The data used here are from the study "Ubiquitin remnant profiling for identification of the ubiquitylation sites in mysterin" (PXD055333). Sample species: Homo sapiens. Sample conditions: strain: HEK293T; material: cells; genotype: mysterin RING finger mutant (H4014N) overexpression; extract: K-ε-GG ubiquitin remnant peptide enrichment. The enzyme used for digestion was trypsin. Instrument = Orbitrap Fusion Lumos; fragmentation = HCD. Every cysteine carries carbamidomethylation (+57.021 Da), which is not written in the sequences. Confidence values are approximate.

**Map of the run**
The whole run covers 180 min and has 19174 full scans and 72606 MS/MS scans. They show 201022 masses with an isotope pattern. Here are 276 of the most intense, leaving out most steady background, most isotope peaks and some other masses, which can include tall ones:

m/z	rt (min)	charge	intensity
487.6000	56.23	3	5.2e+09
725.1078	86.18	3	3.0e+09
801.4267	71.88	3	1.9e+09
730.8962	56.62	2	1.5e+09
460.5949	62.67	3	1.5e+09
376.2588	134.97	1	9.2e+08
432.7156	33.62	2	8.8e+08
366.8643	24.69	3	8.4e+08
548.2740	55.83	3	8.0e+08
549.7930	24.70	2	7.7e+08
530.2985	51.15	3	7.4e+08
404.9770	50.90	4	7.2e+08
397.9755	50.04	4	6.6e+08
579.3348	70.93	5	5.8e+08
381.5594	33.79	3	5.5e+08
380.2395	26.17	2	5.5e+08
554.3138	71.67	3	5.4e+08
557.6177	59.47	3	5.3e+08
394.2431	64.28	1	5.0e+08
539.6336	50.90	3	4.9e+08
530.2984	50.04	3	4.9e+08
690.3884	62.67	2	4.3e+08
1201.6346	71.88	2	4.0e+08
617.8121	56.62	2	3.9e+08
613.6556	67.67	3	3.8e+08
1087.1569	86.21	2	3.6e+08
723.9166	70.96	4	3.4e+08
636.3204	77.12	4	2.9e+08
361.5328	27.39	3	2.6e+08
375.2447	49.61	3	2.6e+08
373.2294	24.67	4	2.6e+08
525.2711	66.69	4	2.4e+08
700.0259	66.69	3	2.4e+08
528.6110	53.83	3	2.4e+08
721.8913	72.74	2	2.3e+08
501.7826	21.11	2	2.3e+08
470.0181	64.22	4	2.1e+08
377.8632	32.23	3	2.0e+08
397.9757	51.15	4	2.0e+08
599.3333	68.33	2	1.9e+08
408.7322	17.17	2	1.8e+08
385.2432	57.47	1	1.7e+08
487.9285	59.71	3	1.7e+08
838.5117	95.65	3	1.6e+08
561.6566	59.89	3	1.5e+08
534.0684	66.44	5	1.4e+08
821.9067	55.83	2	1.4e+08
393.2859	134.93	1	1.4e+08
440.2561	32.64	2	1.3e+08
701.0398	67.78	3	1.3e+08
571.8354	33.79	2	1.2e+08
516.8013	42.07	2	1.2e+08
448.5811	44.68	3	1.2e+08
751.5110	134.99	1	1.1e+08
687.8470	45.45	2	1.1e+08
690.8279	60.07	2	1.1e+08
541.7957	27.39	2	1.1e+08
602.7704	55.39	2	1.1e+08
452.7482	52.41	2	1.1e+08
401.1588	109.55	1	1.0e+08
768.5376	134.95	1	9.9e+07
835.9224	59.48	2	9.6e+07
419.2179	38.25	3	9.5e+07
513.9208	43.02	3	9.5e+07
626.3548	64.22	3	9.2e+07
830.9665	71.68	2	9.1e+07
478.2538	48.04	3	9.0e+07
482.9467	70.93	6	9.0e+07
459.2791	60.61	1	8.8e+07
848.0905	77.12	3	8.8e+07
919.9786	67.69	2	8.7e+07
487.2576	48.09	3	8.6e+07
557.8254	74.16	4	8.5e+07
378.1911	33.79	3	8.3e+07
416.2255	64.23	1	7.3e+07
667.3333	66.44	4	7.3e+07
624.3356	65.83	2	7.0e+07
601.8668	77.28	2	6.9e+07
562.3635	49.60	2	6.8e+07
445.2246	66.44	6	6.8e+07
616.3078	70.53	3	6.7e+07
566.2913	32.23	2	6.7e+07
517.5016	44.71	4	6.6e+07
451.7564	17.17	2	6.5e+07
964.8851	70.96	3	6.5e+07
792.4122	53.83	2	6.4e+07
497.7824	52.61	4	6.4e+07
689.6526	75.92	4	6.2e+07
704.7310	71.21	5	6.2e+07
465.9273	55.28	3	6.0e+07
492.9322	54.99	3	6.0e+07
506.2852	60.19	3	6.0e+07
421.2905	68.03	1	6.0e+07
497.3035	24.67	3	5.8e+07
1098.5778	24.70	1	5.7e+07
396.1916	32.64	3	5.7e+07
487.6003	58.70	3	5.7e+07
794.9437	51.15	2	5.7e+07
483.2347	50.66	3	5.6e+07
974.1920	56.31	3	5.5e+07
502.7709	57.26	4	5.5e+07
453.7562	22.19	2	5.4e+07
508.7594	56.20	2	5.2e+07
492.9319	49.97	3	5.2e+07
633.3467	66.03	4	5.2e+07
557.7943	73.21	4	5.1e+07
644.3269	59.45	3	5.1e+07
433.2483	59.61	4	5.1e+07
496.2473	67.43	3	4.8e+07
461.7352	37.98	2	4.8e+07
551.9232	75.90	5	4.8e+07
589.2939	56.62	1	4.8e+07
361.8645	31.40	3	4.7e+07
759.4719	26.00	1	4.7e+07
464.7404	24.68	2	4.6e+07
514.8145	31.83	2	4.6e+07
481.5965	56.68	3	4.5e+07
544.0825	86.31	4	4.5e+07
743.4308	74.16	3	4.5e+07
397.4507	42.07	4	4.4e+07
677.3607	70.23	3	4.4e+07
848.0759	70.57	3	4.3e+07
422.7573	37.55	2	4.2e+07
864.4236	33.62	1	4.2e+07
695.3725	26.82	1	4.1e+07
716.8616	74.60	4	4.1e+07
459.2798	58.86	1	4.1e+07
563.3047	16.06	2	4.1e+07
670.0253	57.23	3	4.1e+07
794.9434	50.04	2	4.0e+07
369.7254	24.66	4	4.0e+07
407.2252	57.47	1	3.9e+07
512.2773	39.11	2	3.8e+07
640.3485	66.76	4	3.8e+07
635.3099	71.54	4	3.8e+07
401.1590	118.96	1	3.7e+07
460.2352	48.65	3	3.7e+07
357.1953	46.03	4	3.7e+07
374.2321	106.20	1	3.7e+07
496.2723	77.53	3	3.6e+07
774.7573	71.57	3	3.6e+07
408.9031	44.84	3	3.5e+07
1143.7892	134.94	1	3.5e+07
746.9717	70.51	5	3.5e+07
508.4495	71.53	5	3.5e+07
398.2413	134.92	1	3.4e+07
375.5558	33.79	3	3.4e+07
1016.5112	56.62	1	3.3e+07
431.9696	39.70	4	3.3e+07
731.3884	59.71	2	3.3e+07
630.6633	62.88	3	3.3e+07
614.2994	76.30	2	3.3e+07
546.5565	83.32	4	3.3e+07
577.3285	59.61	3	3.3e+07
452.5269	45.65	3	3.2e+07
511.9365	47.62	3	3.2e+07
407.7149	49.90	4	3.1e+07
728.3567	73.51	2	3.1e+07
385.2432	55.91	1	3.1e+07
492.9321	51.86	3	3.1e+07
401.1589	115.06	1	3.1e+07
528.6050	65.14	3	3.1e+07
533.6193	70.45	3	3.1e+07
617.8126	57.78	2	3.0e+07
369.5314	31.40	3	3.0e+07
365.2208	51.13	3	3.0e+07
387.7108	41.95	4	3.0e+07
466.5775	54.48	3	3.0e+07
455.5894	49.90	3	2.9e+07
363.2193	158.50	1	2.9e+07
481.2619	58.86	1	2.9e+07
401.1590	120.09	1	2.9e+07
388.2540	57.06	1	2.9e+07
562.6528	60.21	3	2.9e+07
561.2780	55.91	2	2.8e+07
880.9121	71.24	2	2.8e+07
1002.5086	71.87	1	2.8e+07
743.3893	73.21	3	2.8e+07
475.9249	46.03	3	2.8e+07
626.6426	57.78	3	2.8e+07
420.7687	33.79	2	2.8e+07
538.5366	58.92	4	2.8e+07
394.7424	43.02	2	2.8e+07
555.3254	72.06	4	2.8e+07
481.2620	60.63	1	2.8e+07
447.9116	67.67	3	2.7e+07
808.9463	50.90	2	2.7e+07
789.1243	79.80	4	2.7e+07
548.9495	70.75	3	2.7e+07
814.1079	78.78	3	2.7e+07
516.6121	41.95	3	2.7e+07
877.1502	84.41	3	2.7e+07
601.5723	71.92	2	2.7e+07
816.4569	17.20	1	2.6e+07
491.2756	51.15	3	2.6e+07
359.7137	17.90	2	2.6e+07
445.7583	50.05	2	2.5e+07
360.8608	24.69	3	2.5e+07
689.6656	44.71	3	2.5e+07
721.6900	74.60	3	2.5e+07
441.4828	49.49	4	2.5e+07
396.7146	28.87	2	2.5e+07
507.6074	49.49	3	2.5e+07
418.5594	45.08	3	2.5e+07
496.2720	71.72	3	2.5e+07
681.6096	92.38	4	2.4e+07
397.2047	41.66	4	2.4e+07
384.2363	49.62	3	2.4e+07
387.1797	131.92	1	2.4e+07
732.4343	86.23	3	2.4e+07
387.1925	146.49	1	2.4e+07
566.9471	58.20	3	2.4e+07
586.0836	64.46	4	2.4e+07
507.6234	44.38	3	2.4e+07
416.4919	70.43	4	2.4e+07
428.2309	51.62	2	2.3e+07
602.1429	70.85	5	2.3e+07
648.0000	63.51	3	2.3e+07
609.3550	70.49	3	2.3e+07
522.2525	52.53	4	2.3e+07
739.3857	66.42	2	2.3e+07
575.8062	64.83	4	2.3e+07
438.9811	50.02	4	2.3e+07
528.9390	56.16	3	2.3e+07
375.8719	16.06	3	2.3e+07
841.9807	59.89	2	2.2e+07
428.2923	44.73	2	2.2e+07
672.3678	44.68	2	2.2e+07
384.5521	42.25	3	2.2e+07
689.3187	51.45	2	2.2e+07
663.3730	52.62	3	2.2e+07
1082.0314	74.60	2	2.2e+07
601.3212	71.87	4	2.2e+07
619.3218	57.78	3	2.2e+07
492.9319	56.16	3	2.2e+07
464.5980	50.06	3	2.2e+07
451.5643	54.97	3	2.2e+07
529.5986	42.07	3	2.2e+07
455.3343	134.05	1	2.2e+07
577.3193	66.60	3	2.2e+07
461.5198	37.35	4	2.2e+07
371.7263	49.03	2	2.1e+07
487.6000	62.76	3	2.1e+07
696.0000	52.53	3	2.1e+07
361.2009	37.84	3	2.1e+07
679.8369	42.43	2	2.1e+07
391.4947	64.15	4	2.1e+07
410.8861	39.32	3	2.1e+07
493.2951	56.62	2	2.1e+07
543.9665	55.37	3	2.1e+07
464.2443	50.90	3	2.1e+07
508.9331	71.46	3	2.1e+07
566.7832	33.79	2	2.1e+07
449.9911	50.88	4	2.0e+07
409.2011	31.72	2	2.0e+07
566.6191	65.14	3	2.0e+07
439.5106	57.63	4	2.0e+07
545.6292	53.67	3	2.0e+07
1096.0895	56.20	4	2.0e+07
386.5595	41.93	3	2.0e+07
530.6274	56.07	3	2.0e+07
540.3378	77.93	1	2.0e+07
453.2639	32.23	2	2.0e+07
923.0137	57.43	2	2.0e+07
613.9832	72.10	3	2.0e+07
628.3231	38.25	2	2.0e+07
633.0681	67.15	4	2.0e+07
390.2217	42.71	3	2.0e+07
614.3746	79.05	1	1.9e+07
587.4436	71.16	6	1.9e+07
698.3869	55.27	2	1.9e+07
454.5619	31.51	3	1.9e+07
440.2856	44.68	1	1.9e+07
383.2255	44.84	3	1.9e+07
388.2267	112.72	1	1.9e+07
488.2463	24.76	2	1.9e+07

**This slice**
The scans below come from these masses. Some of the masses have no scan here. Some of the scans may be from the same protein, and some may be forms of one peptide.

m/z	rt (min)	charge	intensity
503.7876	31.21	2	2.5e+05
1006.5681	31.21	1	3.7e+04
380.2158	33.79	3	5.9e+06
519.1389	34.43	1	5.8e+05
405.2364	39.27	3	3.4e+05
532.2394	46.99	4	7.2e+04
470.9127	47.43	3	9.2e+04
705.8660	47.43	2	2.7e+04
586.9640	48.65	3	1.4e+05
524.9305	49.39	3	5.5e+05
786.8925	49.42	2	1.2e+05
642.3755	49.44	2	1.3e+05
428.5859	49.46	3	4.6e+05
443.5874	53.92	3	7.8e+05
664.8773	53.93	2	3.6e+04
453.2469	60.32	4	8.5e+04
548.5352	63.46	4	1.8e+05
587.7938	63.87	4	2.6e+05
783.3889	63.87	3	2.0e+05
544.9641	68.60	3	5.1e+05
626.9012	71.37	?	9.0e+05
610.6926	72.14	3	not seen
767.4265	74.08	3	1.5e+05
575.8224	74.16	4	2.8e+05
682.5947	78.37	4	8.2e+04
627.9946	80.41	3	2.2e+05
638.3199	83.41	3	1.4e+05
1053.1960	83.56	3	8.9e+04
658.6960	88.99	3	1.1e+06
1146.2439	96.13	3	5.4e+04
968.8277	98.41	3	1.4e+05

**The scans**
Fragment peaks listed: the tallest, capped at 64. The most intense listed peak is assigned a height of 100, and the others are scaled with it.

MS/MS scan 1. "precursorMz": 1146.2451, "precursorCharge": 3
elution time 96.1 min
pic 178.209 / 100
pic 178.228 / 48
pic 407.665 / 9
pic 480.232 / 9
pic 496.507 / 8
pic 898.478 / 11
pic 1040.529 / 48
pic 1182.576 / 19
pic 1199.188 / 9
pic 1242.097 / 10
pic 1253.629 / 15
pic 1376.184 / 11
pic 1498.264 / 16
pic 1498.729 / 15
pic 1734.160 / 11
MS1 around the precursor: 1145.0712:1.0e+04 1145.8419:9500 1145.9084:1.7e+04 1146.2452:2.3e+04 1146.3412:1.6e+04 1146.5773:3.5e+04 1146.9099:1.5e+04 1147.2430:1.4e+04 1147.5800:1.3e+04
Sequences that fit:
  ITINPGCVVVDGMPPGVSFK[GG]APSYLEISSMR at M+1, 0.60
  another sequence or form, 0.40
Peak identities: 480.232 is y4; 1182.576 is y10; 1253.629 is y11; 1040.529 is y18^2

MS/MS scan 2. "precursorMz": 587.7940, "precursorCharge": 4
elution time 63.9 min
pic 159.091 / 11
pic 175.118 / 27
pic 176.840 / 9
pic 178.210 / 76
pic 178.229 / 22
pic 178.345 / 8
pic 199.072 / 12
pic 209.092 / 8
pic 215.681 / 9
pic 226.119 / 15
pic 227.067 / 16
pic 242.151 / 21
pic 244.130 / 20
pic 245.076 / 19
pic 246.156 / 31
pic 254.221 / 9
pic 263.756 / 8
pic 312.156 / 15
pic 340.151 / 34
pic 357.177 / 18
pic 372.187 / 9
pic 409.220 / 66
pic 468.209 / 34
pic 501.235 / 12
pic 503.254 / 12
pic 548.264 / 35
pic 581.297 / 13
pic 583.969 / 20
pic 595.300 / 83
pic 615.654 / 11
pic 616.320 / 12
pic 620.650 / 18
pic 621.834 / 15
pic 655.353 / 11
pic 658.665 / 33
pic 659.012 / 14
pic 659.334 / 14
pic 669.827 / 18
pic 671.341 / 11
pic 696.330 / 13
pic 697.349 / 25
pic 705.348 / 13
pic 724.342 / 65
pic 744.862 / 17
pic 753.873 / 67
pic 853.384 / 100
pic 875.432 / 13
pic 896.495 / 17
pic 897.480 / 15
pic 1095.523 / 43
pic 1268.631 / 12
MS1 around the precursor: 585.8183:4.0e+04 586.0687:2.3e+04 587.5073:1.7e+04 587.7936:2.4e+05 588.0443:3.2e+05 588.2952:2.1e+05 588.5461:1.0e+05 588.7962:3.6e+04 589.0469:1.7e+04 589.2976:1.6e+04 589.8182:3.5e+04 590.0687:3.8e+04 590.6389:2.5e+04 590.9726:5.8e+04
Sequences that fit:
  EDLQLDKPASGVK[GG]EEWYAR, 0.99
Peak identities: 175.118 is y1; 246.156 is y2; 409.220 is y3; 595.300 is y4; 724.342 is y5; 853.384 is y6; 1095.523 is y7; 548.264 is y7^2; 669.827 is y10^2; 705.348 is y11^2; 753.873 is y12^2; 875.432 is y14^2; 245.076 is b2; 744.862 is y12-H2O^2; 227.067 is b2-H2O; 340.151 is b3-H2O; 468.209 is b4-H2O; 581.297 is b5-H2O; 242.151 is int LQ; 244.130 is int DK; 357.177 is int DLQ; 372.187 is int K[GG]E; 159.091 is imm W

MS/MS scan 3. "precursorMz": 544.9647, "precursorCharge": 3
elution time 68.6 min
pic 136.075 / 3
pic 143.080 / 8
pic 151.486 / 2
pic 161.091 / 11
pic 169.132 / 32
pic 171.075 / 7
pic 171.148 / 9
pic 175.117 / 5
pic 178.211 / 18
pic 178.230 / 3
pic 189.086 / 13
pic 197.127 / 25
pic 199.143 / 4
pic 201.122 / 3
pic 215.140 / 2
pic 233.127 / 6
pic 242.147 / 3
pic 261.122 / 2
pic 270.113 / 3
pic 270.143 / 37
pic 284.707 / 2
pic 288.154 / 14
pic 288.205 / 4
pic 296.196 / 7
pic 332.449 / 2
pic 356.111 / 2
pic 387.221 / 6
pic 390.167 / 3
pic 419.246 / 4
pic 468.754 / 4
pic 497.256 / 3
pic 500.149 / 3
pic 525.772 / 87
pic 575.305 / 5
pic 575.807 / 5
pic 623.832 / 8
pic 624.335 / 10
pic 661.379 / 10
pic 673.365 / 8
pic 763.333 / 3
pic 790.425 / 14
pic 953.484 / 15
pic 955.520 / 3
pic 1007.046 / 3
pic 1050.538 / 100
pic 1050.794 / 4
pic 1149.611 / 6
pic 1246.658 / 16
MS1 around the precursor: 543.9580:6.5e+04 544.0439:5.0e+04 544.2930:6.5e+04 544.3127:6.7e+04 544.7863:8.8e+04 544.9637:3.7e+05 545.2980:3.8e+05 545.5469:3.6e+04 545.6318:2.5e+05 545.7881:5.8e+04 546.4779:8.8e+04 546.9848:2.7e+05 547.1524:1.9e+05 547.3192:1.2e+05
Sequences that fit:
  STVVPVPYEK[GG]MLR, 0.99
Peak identities: 175.117 is y1; 288.205 is y2; 419.246 is y3; 661.379 is y4; 790.425 is y5; 953.484 is y6; 1050.538 is y7; 525.772 is y7^2; 1149.611 is y8; 575.305 is y8^2; 1246.658 is y9; 623.832 is y9^2; 673.365 is y10^2; 189.086 is b2; 288.154 is b3; 387.221 is b4; 171.075 is b2-H2O; 270.143 is b3-H2O; 161.091 is a2; 169.132 is int VP-CO; 171.148 is int VV-CO; 197.127 is int VP; 199.143 is int VV; 201.122 is int TV; 233.127 is int PY-CO; 261.122 is int PY; 296.196 is int VVP; 390.167 is int PYE; 136.075 is imm Y; 575.807 is y8^2+i; 624.335 is y9^2+i

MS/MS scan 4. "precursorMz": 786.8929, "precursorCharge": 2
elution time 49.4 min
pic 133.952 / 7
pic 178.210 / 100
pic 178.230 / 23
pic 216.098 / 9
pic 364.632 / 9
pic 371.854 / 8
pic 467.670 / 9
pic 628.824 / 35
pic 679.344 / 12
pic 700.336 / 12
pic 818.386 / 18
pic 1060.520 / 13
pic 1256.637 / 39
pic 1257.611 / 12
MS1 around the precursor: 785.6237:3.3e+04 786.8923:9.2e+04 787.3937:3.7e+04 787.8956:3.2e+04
Sequences that fit:
  TNTPVK[GG]EDWNVR, 0.90
Peak identities: 818.386 is y6; 1060.520 is y7; 1256.637 is y9; 628.824 is y9^2; 679.344 is y10^2; 216.098 is b2

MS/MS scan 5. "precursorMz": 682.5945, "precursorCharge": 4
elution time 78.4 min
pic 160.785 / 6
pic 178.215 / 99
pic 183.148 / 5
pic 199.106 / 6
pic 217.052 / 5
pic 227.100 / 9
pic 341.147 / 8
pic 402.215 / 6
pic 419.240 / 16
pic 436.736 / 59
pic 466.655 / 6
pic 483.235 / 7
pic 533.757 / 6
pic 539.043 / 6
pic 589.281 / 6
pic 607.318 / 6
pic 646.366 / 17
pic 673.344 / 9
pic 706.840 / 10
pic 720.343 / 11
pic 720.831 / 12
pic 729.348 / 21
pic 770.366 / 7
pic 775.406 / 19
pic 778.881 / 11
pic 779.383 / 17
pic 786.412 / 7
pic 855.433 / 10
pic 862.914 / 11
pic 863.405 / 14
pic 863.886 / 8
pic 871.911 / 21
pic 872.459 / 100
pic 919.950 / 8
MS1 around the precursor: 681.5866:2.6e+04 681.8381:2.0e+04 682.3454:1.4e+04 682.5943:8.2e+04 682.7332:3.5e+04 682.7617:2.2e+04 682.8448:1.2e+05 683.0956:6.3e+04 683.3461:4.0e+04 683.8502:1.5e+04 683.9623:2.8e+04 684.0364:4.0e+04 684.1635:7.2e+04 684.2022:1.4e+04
Sequences that fit:
  QK[GG]FEAHPNDLYVEGLPENIPFR, 0.90
Peak identities: 419.240 is y3; 646.366 is y5; 775.406 is y6; 872.459 is y7; 436.736 is y7^2; 533.757 is b8^2; 729.348 is b11^2; 778.881 is b12^2; 871.911 is b14^2; 770.366 is b19^3; 402.215 is y3-NH3; 855.433 is y7-NH3; 720.343 is b11-H2O^2; 720.831 is b11-NH3^2; 862.914 is b14-H2O^2; 863.405 is b14-NH3^2; 919.950 is b15-NH3^2; 341.147 is int PEN; 779.383 is b12^2+i

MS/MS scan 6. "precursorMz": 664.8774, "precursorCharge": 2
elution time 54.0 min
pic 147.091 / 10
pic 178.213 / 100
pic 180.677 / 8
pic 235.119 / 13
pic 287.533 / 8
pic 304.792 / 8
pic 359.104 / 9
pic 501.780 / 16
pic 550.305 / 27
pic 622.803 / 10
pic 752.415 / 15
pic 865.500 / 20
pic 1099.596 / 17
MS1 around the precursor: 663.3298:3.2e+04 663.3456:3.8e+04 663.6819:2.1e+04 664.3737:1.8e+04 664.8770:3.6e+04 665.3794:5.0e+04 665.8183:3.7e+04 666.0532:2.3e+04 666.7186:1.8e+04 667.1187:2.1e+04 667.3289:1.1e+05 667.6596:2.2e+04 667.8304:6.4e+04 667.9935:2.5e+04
Sequences that fit:
  TKPHLFYIPGR, 0.90
Peak identities: 752.415 is y6; 865.500 is y7; 501.780 is y8^2; 1099.596 is y9; 550.305 is y9^2

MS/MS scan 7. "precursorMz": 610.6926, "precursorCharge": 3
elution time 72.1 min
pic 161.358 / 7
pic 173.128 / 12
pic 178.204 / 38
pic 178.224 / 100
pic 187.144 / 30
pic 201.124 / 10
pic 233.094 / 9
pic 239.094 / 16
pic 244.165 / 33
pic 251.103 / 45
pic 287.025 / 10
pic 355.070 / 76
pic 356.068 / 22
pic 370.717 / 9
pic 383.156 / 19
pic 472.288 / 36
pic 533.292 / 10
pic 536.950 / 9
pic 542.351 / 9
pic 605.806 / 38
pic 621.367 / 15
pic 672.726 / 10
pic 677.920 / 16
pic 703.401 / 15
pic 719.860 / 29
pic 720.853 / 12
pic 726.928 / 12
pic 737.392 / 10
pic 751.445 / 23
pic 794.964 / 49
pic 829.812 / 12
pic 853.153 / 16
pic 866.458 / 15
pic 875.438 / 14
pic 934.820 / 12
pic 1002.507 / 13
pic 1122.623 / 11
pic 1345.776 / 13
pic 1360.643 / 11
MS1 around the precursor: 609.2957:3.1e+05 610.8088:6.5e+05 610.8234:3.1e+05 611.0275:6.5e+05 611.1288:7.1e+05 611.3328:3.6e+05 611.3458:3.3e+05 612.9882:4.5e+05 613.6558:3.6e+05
Sequences that fit:
  AGISFIIK[GG]RPFLEPK, 0.85
  another sequence or form, 0.15
Peak identities: 244.165 is y2; 621.367 is y9^2; 677.920 is y10^2; 751.445 is y11^2; 794.964 is y12^2

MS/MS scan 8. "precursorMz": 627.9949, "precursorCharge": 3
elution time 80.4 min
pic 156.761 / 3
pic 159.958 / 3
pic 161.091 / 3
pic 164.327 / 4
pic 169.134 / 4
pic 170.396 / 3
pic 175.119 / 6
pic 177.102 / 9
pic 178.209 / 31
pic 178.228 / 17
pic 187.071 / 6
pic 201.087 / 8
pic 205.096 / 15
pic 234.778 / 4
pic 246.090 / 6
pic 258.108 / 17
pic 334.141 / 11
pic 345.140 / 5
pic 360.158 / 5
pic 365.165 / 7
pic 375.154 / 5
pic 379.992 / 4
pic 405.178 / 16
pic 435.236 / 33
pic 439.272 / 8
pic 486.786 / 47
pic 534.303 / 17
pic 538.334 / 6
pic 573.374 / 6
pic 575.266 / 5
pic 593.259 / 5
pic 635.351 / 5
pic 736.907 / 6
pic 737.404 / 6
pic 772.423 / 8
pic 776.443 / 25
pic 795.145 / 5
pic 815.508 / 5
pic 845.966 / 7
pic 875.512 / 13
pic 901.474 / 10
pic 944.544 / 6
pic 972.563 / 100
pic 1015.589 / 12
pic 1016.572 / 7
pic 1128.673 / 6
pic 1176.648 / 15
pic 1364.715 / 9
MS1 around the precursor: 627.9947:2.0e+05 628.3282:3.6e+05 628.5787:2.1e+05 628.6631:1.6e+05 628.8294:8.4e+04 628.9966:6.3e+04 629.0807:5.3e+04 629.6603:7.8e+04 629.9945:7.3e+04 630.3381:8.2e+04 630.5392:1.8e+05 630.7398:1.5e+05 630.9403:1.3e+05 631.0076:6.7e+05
Sequences that fit:
  FGEAIGMGFPVK[GG]VPYR, 0.99
Peak identities: 175.119 is y1; 435.236 is y3; 534.303 is y4; 776.443 is y5; 875.512 is y6; 972.563 is y7; 486.786 is y7^2; 1176.648 is y9; 1364.715 is y11; 205.096 is b2; 334.141 is b3; 405.178 is b4; 177.102 is a2; 187.071 is int GE; 201.087 is int EA; 246.090 is int GMG; 258.108 is int GEA; 538.334 is int PVK[GG]V

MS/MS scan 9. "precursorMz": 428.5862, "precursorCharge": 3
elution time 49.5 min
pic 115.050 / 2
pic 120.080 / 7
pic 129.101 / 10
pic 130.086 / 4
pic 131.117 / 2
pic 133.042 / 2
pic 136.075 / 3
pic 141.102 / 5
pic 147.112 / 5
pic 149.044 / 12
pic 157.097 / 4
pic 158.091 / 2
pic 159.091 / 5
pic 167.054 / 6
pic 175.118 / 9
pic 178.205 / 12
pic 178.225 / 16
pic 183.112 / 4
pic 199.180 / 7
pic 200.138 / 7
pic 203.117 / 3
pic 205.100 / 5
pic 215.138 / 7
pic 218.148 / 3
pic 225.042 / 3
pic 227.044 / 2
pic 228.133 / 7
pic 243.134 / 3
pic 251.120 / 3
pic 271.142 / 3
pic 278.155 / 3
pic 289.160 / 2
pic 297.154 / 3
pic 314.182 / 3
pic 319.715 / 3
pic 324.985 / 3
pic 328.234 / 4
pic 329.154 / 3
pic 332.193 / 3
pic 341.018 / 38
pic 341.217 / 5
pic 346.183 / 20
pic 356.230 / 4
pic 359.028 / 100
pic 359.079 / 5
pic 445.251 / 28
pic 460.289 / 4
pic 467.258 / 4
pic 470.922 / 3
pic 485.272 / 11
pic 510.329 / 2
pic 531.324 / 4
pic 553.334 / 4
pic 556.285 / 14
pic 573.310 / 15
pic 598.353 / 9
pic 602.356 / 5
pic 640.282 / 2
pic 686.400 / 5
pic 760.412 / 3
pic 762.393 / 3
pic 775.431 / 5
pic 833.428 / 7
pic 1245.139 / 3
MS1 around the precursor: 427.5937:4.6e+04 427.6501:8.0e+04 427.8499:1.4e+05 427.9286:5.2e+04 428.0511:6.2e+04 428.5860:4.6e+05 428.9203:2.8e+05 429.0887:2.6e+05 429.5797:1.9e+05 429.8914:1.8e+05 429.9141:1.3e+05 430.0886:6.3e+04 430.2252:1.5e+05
Sequences that fit:
  LEK[GG]IIQVGNR, 0.99
Peak identities: 175.118 is y1; 289.160 is y2; 346.183 is y3; 445.251 is y4; 573.310 is y5; 686.400 is y6; 243.134 is b2; 485.272 is b3; 598.353 is b4; 356.230 is b5^2; 158.091 is y1-NH3; 329.154 is y3-NH3; 556.285 is y5-NH3; 467.258 is b3-H2O; 215.138 is a2; 271.142 is int VGN; 341.217 is int IQV

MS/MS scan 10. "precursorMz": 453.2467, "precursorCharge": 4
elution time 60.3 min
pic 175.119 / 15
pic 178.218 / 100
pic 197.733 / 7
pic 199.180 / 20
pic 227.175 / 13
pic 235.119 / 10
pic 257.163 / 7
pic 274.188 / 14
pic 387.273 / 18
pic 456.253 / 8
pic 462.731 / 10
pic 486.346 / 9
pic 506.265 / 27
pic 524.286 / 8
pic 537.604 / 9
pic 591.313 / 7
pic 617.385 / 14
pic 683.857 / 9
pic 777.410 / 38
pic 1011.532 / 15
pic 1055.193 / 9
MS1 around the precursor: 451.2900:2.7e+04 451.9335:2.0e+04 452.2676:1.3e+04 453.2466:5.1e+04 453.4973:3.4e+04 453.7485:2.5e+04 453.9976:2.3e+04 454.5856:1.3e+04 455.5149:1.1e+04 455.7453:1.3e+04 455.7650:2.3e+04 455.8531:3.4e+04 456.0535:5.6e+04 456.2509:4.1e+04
Sequences that fit:
  ILCK[GG]GLPHCMVIVR, 0.99
Peak identities: 175.119 is y1; 274.188 is y2; 387.273 is y3; 486.346 is y4; 617.385 is y5; 777.410 is y6; 1011.532 is y8; 506.265 is y8^2; 591.313 is y10^2; 227.175 is b2; 257.163 is y2-NH3; 199.180 is a2; 235.119 is int PH

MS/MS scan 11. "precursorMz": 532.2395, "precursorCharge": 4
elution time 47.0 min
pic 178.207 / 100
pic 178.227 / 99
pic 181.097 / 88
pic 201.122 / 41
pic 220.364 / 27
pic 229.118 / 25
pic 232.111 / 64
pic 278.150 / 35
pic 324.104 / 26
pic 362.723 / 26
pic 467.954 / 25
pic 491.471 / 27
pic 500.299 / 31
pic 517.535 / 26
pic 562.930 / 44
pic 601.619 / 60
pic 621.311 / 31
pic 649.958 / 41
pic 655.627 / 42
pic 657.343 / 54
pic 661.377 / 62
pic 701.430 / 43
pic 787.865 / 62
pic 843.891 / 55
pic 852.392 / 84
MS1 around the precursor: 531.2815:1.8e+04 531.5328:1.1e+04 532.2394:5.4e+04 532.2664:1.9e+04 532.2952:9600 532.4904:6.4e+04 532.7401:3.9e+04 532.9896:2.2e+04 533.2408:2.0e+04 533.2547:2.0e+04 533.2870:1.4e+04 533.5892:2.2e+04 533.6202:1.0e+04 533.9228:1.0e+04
Sequences that fit:
  YCVEEEEKAAEMHK[GG]MK, 0.80
  YCVEEEEK[GG]AAEMHKMK, 0.10
Same sequence; the site is what is uncertain.
Peak identities (first sequence): 278.150 is y2; 657.343 is y4; 787.865 is y12^2; 852.392 is y13^2; 601.619 is y14^3; 491.471 is y15^4; 324.104 is b2; 843.891 is y13-NH3^2

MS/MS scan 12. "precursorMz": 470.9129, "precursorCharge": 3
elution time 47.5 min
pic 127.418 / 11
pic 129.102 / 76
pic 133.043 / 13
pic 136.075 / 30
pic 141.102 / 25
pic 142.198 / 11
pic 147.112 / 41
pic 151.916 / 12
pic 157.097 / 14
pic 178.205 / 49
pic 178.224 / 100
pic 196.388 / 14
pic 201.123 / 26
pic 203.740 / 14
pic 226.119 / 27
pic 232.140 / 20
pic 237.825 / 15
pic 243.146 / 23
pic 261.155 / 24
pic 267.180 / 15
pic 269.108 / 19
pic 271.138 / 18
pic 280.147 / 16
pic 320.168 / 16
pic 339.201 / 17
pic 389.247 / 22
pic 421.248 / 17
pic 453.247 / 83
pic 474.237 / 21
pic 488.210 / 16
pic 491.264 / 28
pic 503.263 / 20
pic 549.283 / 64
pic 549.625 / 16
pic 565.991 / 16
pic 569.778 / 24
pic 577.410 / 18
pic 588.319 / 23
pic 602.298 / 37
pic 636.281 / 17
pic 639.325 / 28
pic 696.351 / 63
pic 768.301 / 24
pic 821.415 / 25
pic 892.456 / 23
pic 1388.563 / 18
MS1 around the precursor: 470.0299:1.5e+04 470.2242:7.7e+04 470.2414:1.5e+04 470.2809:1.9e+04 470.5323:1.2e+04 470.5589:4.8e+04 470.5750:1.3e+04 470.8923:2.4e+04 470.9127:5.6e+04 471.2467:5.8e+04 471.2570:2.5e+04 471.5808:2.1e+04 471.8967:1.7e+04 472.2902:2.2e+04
Sequences that fit:
  KMVDQLFCK[GG]K, 0.85
  KMVDQLFCKK[GG], 0.15
Same sequence; the site is what is uncertain.
Peak identities (first sequence): 147.112 is y1; 389.247 is y2; 549.283 is y3; 696.351 is y4; 474.237 is b4; 602.298 is b5; 129.102 is y1-H2O; 133.043 is imm C(cam)

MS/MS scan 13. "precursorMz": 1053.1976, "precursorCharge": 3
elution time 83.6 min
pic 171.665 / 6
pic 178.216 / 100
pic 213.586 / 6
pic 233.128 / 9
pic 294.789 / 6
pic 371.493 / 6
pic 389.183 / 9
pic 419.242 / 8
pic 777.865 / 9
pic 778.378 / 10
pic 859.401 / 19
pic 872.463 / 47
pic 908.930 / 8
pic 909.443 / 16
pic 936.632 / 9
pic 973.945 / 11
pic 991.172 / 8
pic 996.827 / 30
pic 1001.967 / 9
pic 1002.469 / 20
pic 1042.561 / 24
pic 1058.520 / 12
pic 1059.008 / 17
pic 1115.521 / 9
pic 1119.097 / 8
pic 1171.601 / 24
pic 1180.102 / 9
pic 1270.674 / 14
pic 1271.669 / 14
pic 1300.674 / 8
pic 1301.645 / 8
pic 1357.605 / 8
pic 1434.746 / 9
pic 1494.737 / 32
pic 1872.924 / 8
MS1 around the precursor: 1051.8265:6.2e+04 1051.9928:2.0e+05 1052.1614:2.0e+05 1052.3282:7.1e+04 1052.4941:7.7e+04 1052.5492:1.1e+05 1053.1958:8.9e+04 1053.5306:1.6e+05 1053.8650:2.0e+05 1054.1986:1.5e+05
Sequences that fit:
  AVPYQK[GG]FEAHPNDLYVEGLPENIPFR, 0.60
  another sequence or form, 0.40
Peak identities: 419.242 is y3; 872.463 is y7; 1042.561 is y9; 1171.601 is y10; 1270.674 is y11; 1872.924 is y16; 1058.520 is b17^2; 389.183 is int PYQ; 1271.669 is y11+i

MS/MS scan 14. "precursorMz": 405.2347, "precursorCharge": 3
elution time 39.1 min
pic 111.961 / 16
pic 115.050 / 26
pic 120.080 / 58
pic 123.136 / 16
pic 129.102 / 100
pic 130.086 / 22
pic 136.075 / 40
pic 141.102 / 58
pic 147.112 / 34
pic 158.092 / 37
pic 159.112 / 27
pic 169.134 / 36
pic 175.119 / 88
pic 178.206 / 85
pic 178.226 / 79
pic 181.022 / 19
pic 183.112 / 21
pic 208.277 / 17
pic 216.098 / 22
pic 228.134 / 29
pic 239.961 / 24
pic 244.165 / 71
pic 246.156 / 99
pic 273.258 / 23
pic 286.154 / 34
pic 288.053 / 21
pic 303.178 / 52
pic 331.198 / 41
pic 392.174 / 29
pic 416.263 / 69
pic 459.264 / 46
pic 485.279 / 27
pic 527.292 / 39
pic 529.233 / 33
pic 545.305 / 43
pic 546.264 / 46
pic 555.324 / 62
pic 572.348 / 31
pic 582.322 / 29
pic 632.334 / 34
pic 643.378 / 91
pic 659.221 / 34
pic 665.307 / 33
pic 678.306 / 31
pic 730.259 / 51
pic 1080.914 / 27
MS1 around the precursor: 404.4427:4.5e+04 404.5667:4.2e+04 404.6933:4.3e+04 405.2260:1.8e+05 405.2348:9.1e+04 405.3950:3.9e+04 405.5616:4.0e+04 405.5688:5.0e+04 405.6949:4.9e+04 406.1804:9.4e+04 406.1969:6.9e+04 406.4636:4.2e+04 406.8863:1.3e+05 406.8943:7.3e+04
Sequences that fit:
  INTK[GG]ALQSPK, 0.98
Peak identities: 147.112 is y1; 244.165 is y2; 331.198 is y3; 459.264 is y4; 572.348 is y5; 643.378 is y6; 228.134 is b2; 129.102 is y1-H2O; 130.086 is y1-NH3; 555.324 is y5-NH3; 485.279 is y8-NH3^2

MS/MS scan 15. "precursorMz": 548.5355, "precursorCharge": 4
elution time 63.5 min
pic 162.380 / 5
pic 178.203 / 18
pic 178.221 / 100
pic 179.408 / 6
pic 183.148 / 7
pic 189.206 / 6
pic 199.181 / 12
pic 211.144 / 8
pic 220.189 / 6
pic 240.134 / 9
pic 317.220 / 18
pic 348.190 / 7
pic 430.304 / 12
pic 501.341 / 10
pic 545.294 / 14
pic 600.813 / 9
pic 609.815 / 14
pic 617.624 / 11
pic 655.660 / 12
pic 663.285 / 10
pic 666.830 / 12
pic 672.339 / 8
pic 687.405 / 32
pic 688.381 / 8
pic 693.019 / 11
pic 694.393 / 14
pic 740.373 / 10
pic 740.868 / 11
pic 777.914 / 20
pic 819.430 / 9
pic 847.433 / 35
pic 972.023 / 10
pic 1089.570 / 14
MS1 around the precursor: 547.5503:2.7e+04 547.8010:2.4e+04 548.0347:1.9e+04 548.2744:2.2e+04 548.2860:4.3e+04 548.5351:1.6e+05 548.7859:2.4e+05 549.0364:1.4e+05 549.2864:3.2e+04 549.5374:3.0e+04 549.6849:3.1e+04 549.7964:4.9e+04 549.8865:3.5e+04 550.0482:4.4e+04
Sequences that fit:
  QKVENLFNEK[GG]CGEALGLK, 0.99
Peak identities: 317.220 is y3; 430.304 is y4; 501.341 is y5; 687.405 is y7; 847.433 is y8; 1089.570 is y9; 545.294 is y9^2; 609.815 is y10^2; 666.830 is y11^2; 740.373 is y12^2; 600.813 is y10-H2O^2; 240.134 is b2-NH3; 694.393 is b6-H2O; 348.190 is b6-NH3^2

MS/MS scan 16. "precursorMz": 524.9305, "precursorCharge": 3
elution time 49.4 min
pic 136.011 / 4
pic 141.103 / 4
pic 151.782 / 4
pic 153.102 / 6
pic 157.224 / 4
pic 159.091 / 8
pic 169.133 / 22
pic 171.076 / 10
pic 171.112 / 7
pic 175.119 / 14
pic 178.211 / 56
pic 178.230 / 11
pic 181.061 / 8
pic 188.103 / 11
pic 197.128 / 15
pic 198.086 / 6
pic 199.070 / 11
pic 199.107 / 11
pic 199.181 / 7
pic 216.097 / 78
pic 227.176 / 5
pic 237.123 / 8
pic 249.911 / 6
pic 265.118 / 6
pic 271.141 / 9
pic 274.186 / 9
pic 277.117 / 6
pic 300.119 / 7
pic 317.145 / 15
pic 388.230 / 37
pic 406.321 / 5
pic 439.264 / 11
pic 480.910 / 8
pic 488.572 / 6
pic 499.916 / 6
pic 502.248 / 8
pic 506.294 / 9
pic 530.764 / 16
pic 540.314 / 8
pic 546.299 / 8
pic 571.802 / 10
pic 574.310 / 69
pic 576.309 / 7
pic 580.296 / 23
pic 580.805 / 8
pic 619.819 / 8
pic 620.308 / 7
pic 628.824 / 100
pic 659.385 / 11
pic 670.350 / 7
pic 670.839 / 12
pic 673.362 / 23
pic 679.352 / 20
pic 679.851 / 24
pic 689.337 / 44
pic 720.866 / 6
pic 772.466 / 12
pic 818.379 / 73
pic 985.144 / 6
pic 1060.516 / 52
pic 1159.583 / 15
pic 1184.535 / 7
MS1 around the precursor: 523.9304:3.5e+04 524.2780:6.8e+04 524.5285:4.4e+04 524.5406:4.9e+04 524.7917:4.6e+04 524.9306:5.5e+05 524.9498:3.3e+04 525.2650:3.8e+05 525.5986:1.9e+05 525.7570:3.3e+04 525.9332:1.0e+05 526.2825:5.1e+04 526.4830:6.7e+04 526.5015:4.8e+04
Same neutral mass as scan 4, at another charge and at about the same time. Recurring here: that scan's b2, y6, y7, y9^2 and y10^2.
Sequences that fit:
  TNTPVK[GG]EDWNVR, 0.99
Peak identities: 175.119 is y1; 274.186 is y2; 388.230 is y3; 574.310 is y4; 689.337 is y5; 818.379 is y6; 1060.516 is y7; 530.764 is y7^2; 1159.583 is y8; 580.296 is y8^2; 628.824 is y9^2; 679.352 is y10^2; 216.097 is b2; 317.145 is b3; 619.819 is y9-H2O^2; 620.308 is y9-NH3^2; 670.839 is y10-NH3^2; 198.086 is b2-H2O; 199.070 is b2-NH3; 300.119 is b3-NH3; 188.103 is a2; 169.133 is int PV-CO; 171.112 is int TP-CO; 197.128 is int PV; 199.107 is int TP; 439.264 is int PVK[GG]; 540.314 is int TPVK[GG]; 159.091 is imm W; 679.851 is y10^2+i

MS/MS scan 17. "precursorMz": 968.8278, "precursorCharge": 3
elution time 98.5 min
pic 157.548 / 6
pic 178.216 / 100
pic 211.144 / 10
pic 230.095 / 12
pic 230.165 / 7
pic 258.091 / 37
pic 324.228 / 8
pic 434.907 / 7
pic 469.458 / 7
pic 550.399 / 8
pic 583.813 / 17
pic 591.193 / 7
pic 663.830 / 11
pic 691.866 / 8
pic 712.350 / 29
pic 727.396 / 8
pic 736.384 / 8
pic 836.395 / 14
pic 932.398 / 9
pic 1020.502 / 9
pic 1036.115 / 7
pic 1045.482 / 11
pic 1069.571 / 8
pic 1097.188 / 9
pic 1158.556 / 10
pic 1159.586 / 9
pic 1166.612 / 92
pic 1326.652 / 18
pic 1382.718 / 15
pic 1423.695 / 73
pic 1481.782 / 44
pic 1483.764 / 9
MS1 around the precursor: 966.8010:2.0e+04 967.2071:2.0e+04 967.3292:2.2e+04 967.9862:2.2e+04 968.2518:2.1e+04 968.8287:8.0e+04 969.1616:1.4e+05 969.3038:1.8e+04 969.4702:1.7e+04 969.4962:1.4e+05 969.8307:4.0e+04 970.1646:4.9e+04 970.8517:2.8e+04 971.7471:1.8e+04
Sequences that fit:
  LPILLK[GG]GTSDDDVPCPGYLFEEIAK, 0.90
Peak identities: 736.384 is y6; 1069.571 is y9; 1166.612 is y10; 583.813 is y10^2; 1326.652 is y11; 663.830 is y11^2; 1423.695 is y12; 712.350 is y12^2; 211.144 is b2; 324.228 is b3; 550.399 is b5; 1382.718 is b12; 691.866 is b12^2; 1481.782 is b13; 230.095 is int PC-CO; 258.091 is int PC

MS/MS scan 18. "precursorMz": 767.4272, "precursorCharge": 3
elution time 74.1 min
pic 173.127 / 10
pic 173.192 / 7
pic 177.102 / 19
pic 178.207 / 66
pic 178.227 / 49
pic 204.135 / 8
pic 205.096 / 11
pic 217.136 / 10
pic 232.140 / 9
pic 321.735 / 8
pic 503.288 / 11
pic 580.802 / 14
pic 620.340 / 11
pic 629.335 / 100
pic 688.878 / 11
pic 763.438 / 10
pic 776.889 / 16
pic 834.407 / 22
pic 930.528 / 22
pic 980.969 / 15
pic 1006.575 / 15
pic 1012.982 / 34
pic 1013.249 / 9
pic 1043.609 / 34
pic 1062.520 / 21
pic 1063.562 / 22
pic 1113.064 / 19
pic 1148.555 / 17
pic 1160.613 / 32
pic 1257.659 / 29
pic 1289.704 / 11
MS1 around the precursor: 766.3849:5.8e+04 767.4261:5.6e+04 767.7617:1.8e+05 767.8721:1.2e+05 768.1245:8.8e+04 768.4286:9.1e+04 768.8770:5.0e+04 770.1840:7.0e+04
Sequences that fit:
  KPELVISYLPPGMASKINTK[GG], 0.30
  KPELVISYLPPGMASK[GG]INTK, 0.30
  another sequence or form, 0.40
Same sequence; the site is what is uncertain.
Peak identities (first sequence): 1063.562 is y9; 1160.613 is y10; 580.802 is y10^2; 1257.659 is y11; 629.335 is y11^2; 930.528 is b8; 1043.609 is b9; 620.340 is y11-H2O^2

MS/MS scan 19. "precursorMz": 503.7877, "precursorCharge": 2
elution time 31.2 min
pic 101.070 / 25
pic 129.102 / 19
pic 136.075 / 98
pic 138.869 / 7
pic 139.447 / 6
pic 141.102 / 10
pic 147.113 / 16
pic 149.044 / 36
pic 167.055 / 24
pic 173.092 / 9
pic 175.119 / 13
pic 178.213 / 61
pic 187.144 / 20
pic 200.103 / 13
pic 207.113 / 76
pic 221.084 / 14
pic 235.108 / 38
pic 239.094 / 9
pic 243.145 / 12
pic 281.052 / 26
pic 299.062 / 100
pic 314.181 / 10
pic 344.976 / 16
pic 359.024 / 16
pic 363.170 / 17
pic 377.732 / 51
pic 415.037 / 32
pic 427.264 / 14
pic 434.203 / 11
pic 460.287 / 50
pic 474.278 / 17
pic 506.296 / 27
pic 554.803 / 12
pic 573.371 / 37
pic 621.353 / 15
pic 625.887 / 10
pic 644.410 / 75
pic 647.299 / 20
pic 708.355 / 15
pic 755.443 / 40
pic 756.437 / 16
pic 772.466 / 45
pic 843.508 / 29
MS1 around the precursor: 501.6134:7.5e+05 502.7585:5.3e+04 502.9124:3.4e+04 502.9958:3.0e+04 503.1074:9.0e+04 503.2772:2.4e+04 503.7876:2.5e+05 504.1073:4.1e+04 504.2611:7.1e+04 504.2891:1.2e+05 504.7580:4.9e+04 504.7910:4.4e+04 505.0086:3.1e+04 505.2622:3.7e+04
Sequences that fit:
  YAQAIK[GG]AK, 0.98
Peak identities: 147.113 is y1; 460.287 is y3; 573.371 is y4; 644.410 is y5; 772.466 is y6; 843.508 is y7; 235.108 is b2; 363.170 is b3; 434.203 is b4; 129.102 is y1-H2O; 755.443 is y6-NH3; 207.113 is a2; 200.103 is int AQ; 314.181 is int K[GG]A; 427.264 is int AIK[GG]; 101.070 is imm Q; 136.075 is imm Y

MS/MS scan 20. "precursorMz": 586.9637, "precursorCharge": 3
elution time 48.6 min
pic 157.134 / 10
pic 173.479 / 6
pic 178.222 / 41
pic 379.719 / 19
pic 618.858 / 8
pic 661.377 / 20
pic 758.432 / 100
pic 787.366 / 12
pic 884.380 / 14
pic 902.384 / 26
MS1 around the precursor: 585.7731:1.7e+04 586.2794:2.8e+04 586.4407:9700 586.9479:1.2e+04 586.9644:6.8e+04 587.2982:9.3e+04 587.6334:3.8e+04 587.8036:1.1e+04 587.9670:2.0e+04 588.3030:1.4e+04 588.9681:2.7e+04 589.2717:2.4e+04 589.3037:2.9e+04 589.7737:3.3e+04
Sequences that fit:
  TPTQTN[Deamidated]GSNVPFK[GG]PR, 0.45
  TPTQTNGSN[Deamidated]VPFK[GG]PR, 0.15
  another sequence or form, 0.40
Peak identities (first sequence): 661.377 is y4; 758.432 is y5; 379.719 is y5^2; 902.384 is b9; 884.380 is b9-H2O

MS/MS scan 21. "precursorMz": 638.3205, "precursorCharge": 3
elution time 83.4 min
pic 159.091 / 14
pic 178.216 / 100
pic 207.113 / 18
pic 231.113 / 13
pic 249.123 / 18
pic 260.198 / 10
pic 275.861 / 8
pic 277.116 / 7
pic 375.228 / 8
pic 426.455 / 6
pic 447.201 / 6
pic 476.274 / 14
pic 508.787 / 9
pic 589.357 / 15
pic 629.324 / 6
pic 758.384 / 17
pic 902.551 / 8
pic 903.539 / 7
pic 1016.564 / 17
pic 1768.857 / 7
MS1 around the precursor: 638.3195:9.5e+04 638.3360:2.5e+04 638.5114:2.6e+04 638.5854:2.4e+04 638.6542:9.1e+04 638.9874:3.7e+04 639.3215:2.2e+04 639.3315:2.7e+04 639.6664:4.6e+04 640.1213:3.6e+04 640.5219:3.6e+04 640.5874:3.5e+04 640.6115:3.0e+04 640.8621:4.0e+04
Sequences that fit:
  EFSFEAWNAK[GG]ITDLK, 0.90
Peak identities: 260.198 is y2; 375.228 is y3; 476.274 is y4; 589.357 is y5; 1016.564 is y8; 508.787 is y8^2; 277.116 is b2; 249.123 is a2; 159.091 is imm W

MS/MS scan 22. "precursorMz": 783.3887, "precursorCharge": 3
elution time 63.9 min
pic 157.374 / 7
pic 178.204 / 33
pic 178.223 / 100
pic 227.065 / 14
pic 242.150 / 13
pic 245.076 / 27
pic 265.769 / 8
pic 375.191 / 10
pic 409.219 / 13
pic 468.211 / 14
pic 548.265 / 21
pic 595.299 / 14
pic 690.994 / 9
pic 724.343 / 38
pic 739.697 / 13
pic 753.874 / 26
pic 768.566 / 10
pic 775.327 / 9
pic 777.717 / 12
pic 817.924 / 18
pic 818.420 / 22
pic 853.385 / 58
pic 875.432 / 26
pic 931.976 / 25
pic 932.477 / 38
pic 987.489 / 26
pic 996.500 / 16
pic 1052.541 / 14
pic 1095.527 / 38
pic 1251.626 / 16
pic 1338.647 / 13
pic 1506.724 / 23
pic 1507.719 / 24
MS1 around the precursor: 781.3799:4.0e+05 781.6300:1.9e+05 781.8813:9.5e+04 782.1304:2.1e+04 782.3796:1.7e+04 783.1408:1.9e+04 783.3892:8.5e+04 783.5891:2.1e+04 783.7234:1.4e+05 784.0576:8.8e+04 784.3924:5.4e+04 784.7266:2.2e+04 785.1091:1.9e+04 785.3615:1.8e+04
Same neutral mass as scan 2, at another charge and at about the same time. Recurring here: scan 2's y3, y4, y5, y6, y7, y7^2, y12^2 and y14^2.
Sequences that fit:
  EDLQLDKPASGVK[GG]EEWYAR, 0.99
Peak identities: 409.219 is y3; 595.299 is y4; 724.343 is y5; 853.385 is y6; 1095.527 is y7; 548.265 is y7^2; 1251.626 is y9; 1338.647 is y10; 1506.724 is y12; 753.874 is y12^2; 817.924 is y13^2; 875.432 is y14^2; 931.976 is y15^2; 1052.541 is y17^2; 245.076 is b2; 987.489 is y16-NH3^2; 227.065 is b2-H2O; 468.211 is b4-H2O; 777.717 is precursor-NH3^3; 242.150 is int LQ; 818.420 is y13^2+i; 932.477 is y15^2+i; 1507.719 is y12+i

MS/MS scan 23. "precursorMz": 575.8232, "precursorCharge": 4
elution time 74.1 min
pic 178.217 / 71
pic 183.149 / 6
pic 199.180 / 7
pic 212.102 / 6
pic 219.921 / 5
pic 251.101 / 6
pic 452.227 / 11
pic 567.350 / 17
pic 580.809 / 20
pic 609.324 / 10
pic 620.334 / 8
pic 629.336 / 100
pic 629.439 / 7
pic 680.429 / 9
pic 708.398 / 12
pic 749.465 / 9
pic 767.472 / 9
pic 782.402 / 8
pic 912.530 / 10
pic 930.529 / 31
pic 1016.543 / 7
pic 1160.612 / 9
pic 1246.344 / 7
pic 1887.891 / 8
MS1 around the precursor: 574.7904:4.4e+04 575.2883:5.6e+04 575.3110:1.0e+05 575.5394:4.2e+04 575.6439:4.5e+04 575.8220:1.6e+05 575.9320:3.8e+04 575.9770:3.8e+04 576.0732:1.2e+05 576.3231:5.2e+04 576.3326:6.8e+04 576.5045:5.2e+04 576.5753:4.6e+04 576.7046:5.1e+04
Sequences that fit:
  KPELVISYLPPGMASK[GG]INTK, 0.85
  KPELVISYLPPGMASKINTK[GG], 0.05
Same sequence; the site is what is uncertain.
Peak identities (first sequence): 1160.612 is y10; 580.809 is y10^2; 629.336 is y11^2; 567.350 is b5; 680.429 is b6; 767.472 is b7; 930.529 is b8; 620.334 is y11-H2O^2; 251.101 is int SY

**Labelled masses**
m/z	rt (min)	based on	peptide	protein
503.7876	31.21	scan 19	YAQAIK[GG]AK	GTF2I
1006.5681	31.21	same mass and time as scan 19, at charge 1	YAQAIK[GG]AK	GTF2I
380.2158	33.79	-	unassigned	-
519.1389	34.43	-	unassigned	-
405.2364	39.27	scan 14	INTK[GG]ALQSPK	GTF2I
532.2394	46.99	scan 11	YCVEEEEKAAEMHK[GG]MK (site uncertain)	GTF2I
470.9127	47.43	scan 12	KMVDQLFCK[GG]K (site uncertain)	GTF2I
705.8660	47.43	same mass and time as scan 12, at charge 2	KMVDQLFCK[GG]K (site uncertain)	GTF2I
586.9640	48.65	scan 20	TPTQTN[Deamidated]GSNVPFK[GG]PR (only a guess)	GTF2I, if the peptide is right
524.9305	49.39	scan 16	TNTPVK[GG]EDWNVR	GTF2I
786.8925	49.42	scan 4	TNTPVK[GG]EDWNVR	GTF2I
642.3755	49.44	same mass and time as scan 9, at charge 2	LEK[GG]IIQVGNR	GTF2I
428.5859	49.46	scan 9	LEK[GG]IIQVGNR	GTF2I
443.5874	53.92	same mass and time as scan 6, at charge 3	TKPHLFYIPGR	PNN
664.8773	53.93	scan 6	TKPHLFYIPGR	PNN
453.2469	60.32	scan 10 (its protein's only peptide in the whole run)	ILCK[GG]GLPHCMVIVR	FBXL12 (rests on one peptide)
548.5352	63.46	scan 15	QKVENLFNEK[GG]CGEALGLK	GTF2I
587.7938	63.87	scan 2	EDLQLDKPASGVK[GG]EEWYAR	GTF2I
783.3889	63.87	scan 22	EDLQLDKPASGVK[GG]EEWYAR	GTF2I
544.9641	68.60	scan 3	STVVPVPYEK[GG]MLR	GTF2I
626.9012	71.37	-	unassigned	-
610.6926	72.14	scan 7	AGISFIIK[GG]RPFLEPK	GTF2I
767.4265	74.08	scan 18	KPELVISYLPPGMASKINTK[GG] (only a guess)	GTF2I, if the peptide is right
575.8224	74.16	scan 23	KPELVISYLPPGMASK[GG]INTK (site uncertain)	GTF2I
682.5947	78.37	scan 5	QK[GG]FEAHPNDLYVEGLPENIPFR	GTF2I
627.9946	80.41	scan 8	FGEAIGMGFPVK[GG]VPYR	GTF2I
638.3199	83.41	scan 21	EFSFEAWNAK[GG]ITDLK	GTF2I
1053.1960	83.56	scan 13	AVPYQK[GG]FEAHPNDLYVEGLPENIPFR (uncertain)	GTF2I, if the peptide is right
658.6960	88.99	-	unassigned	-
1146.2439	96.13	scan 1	ITINPGCVVVDGMPPGVSFK[GG]APSYLEISSMR at M+1 (uncertain)	GTF2I, if the peptide is right
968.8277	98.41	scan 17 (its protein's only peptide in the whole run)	LPILLK[GG]GTSDDDVPCPGYLFEEIAK	TEPSIN (rests on one peptide)

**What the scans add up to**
- Scans 2, 3, 4, 5, 7, 8, 9, 11, 12, 14, 15, 16, 19, 21, 22 and 23: 14 peptides of General transcription factor II-I (GTF2I, P78347). These scans cover residues 79-94, 131-143, 178-192, 373-380, 444-462, 468-477, 493-514, 524-533, 556-567, 645-670, 720-752 and 880-895 of its 998 residues. Scans 1, 13, 18 and 20 may belong here too.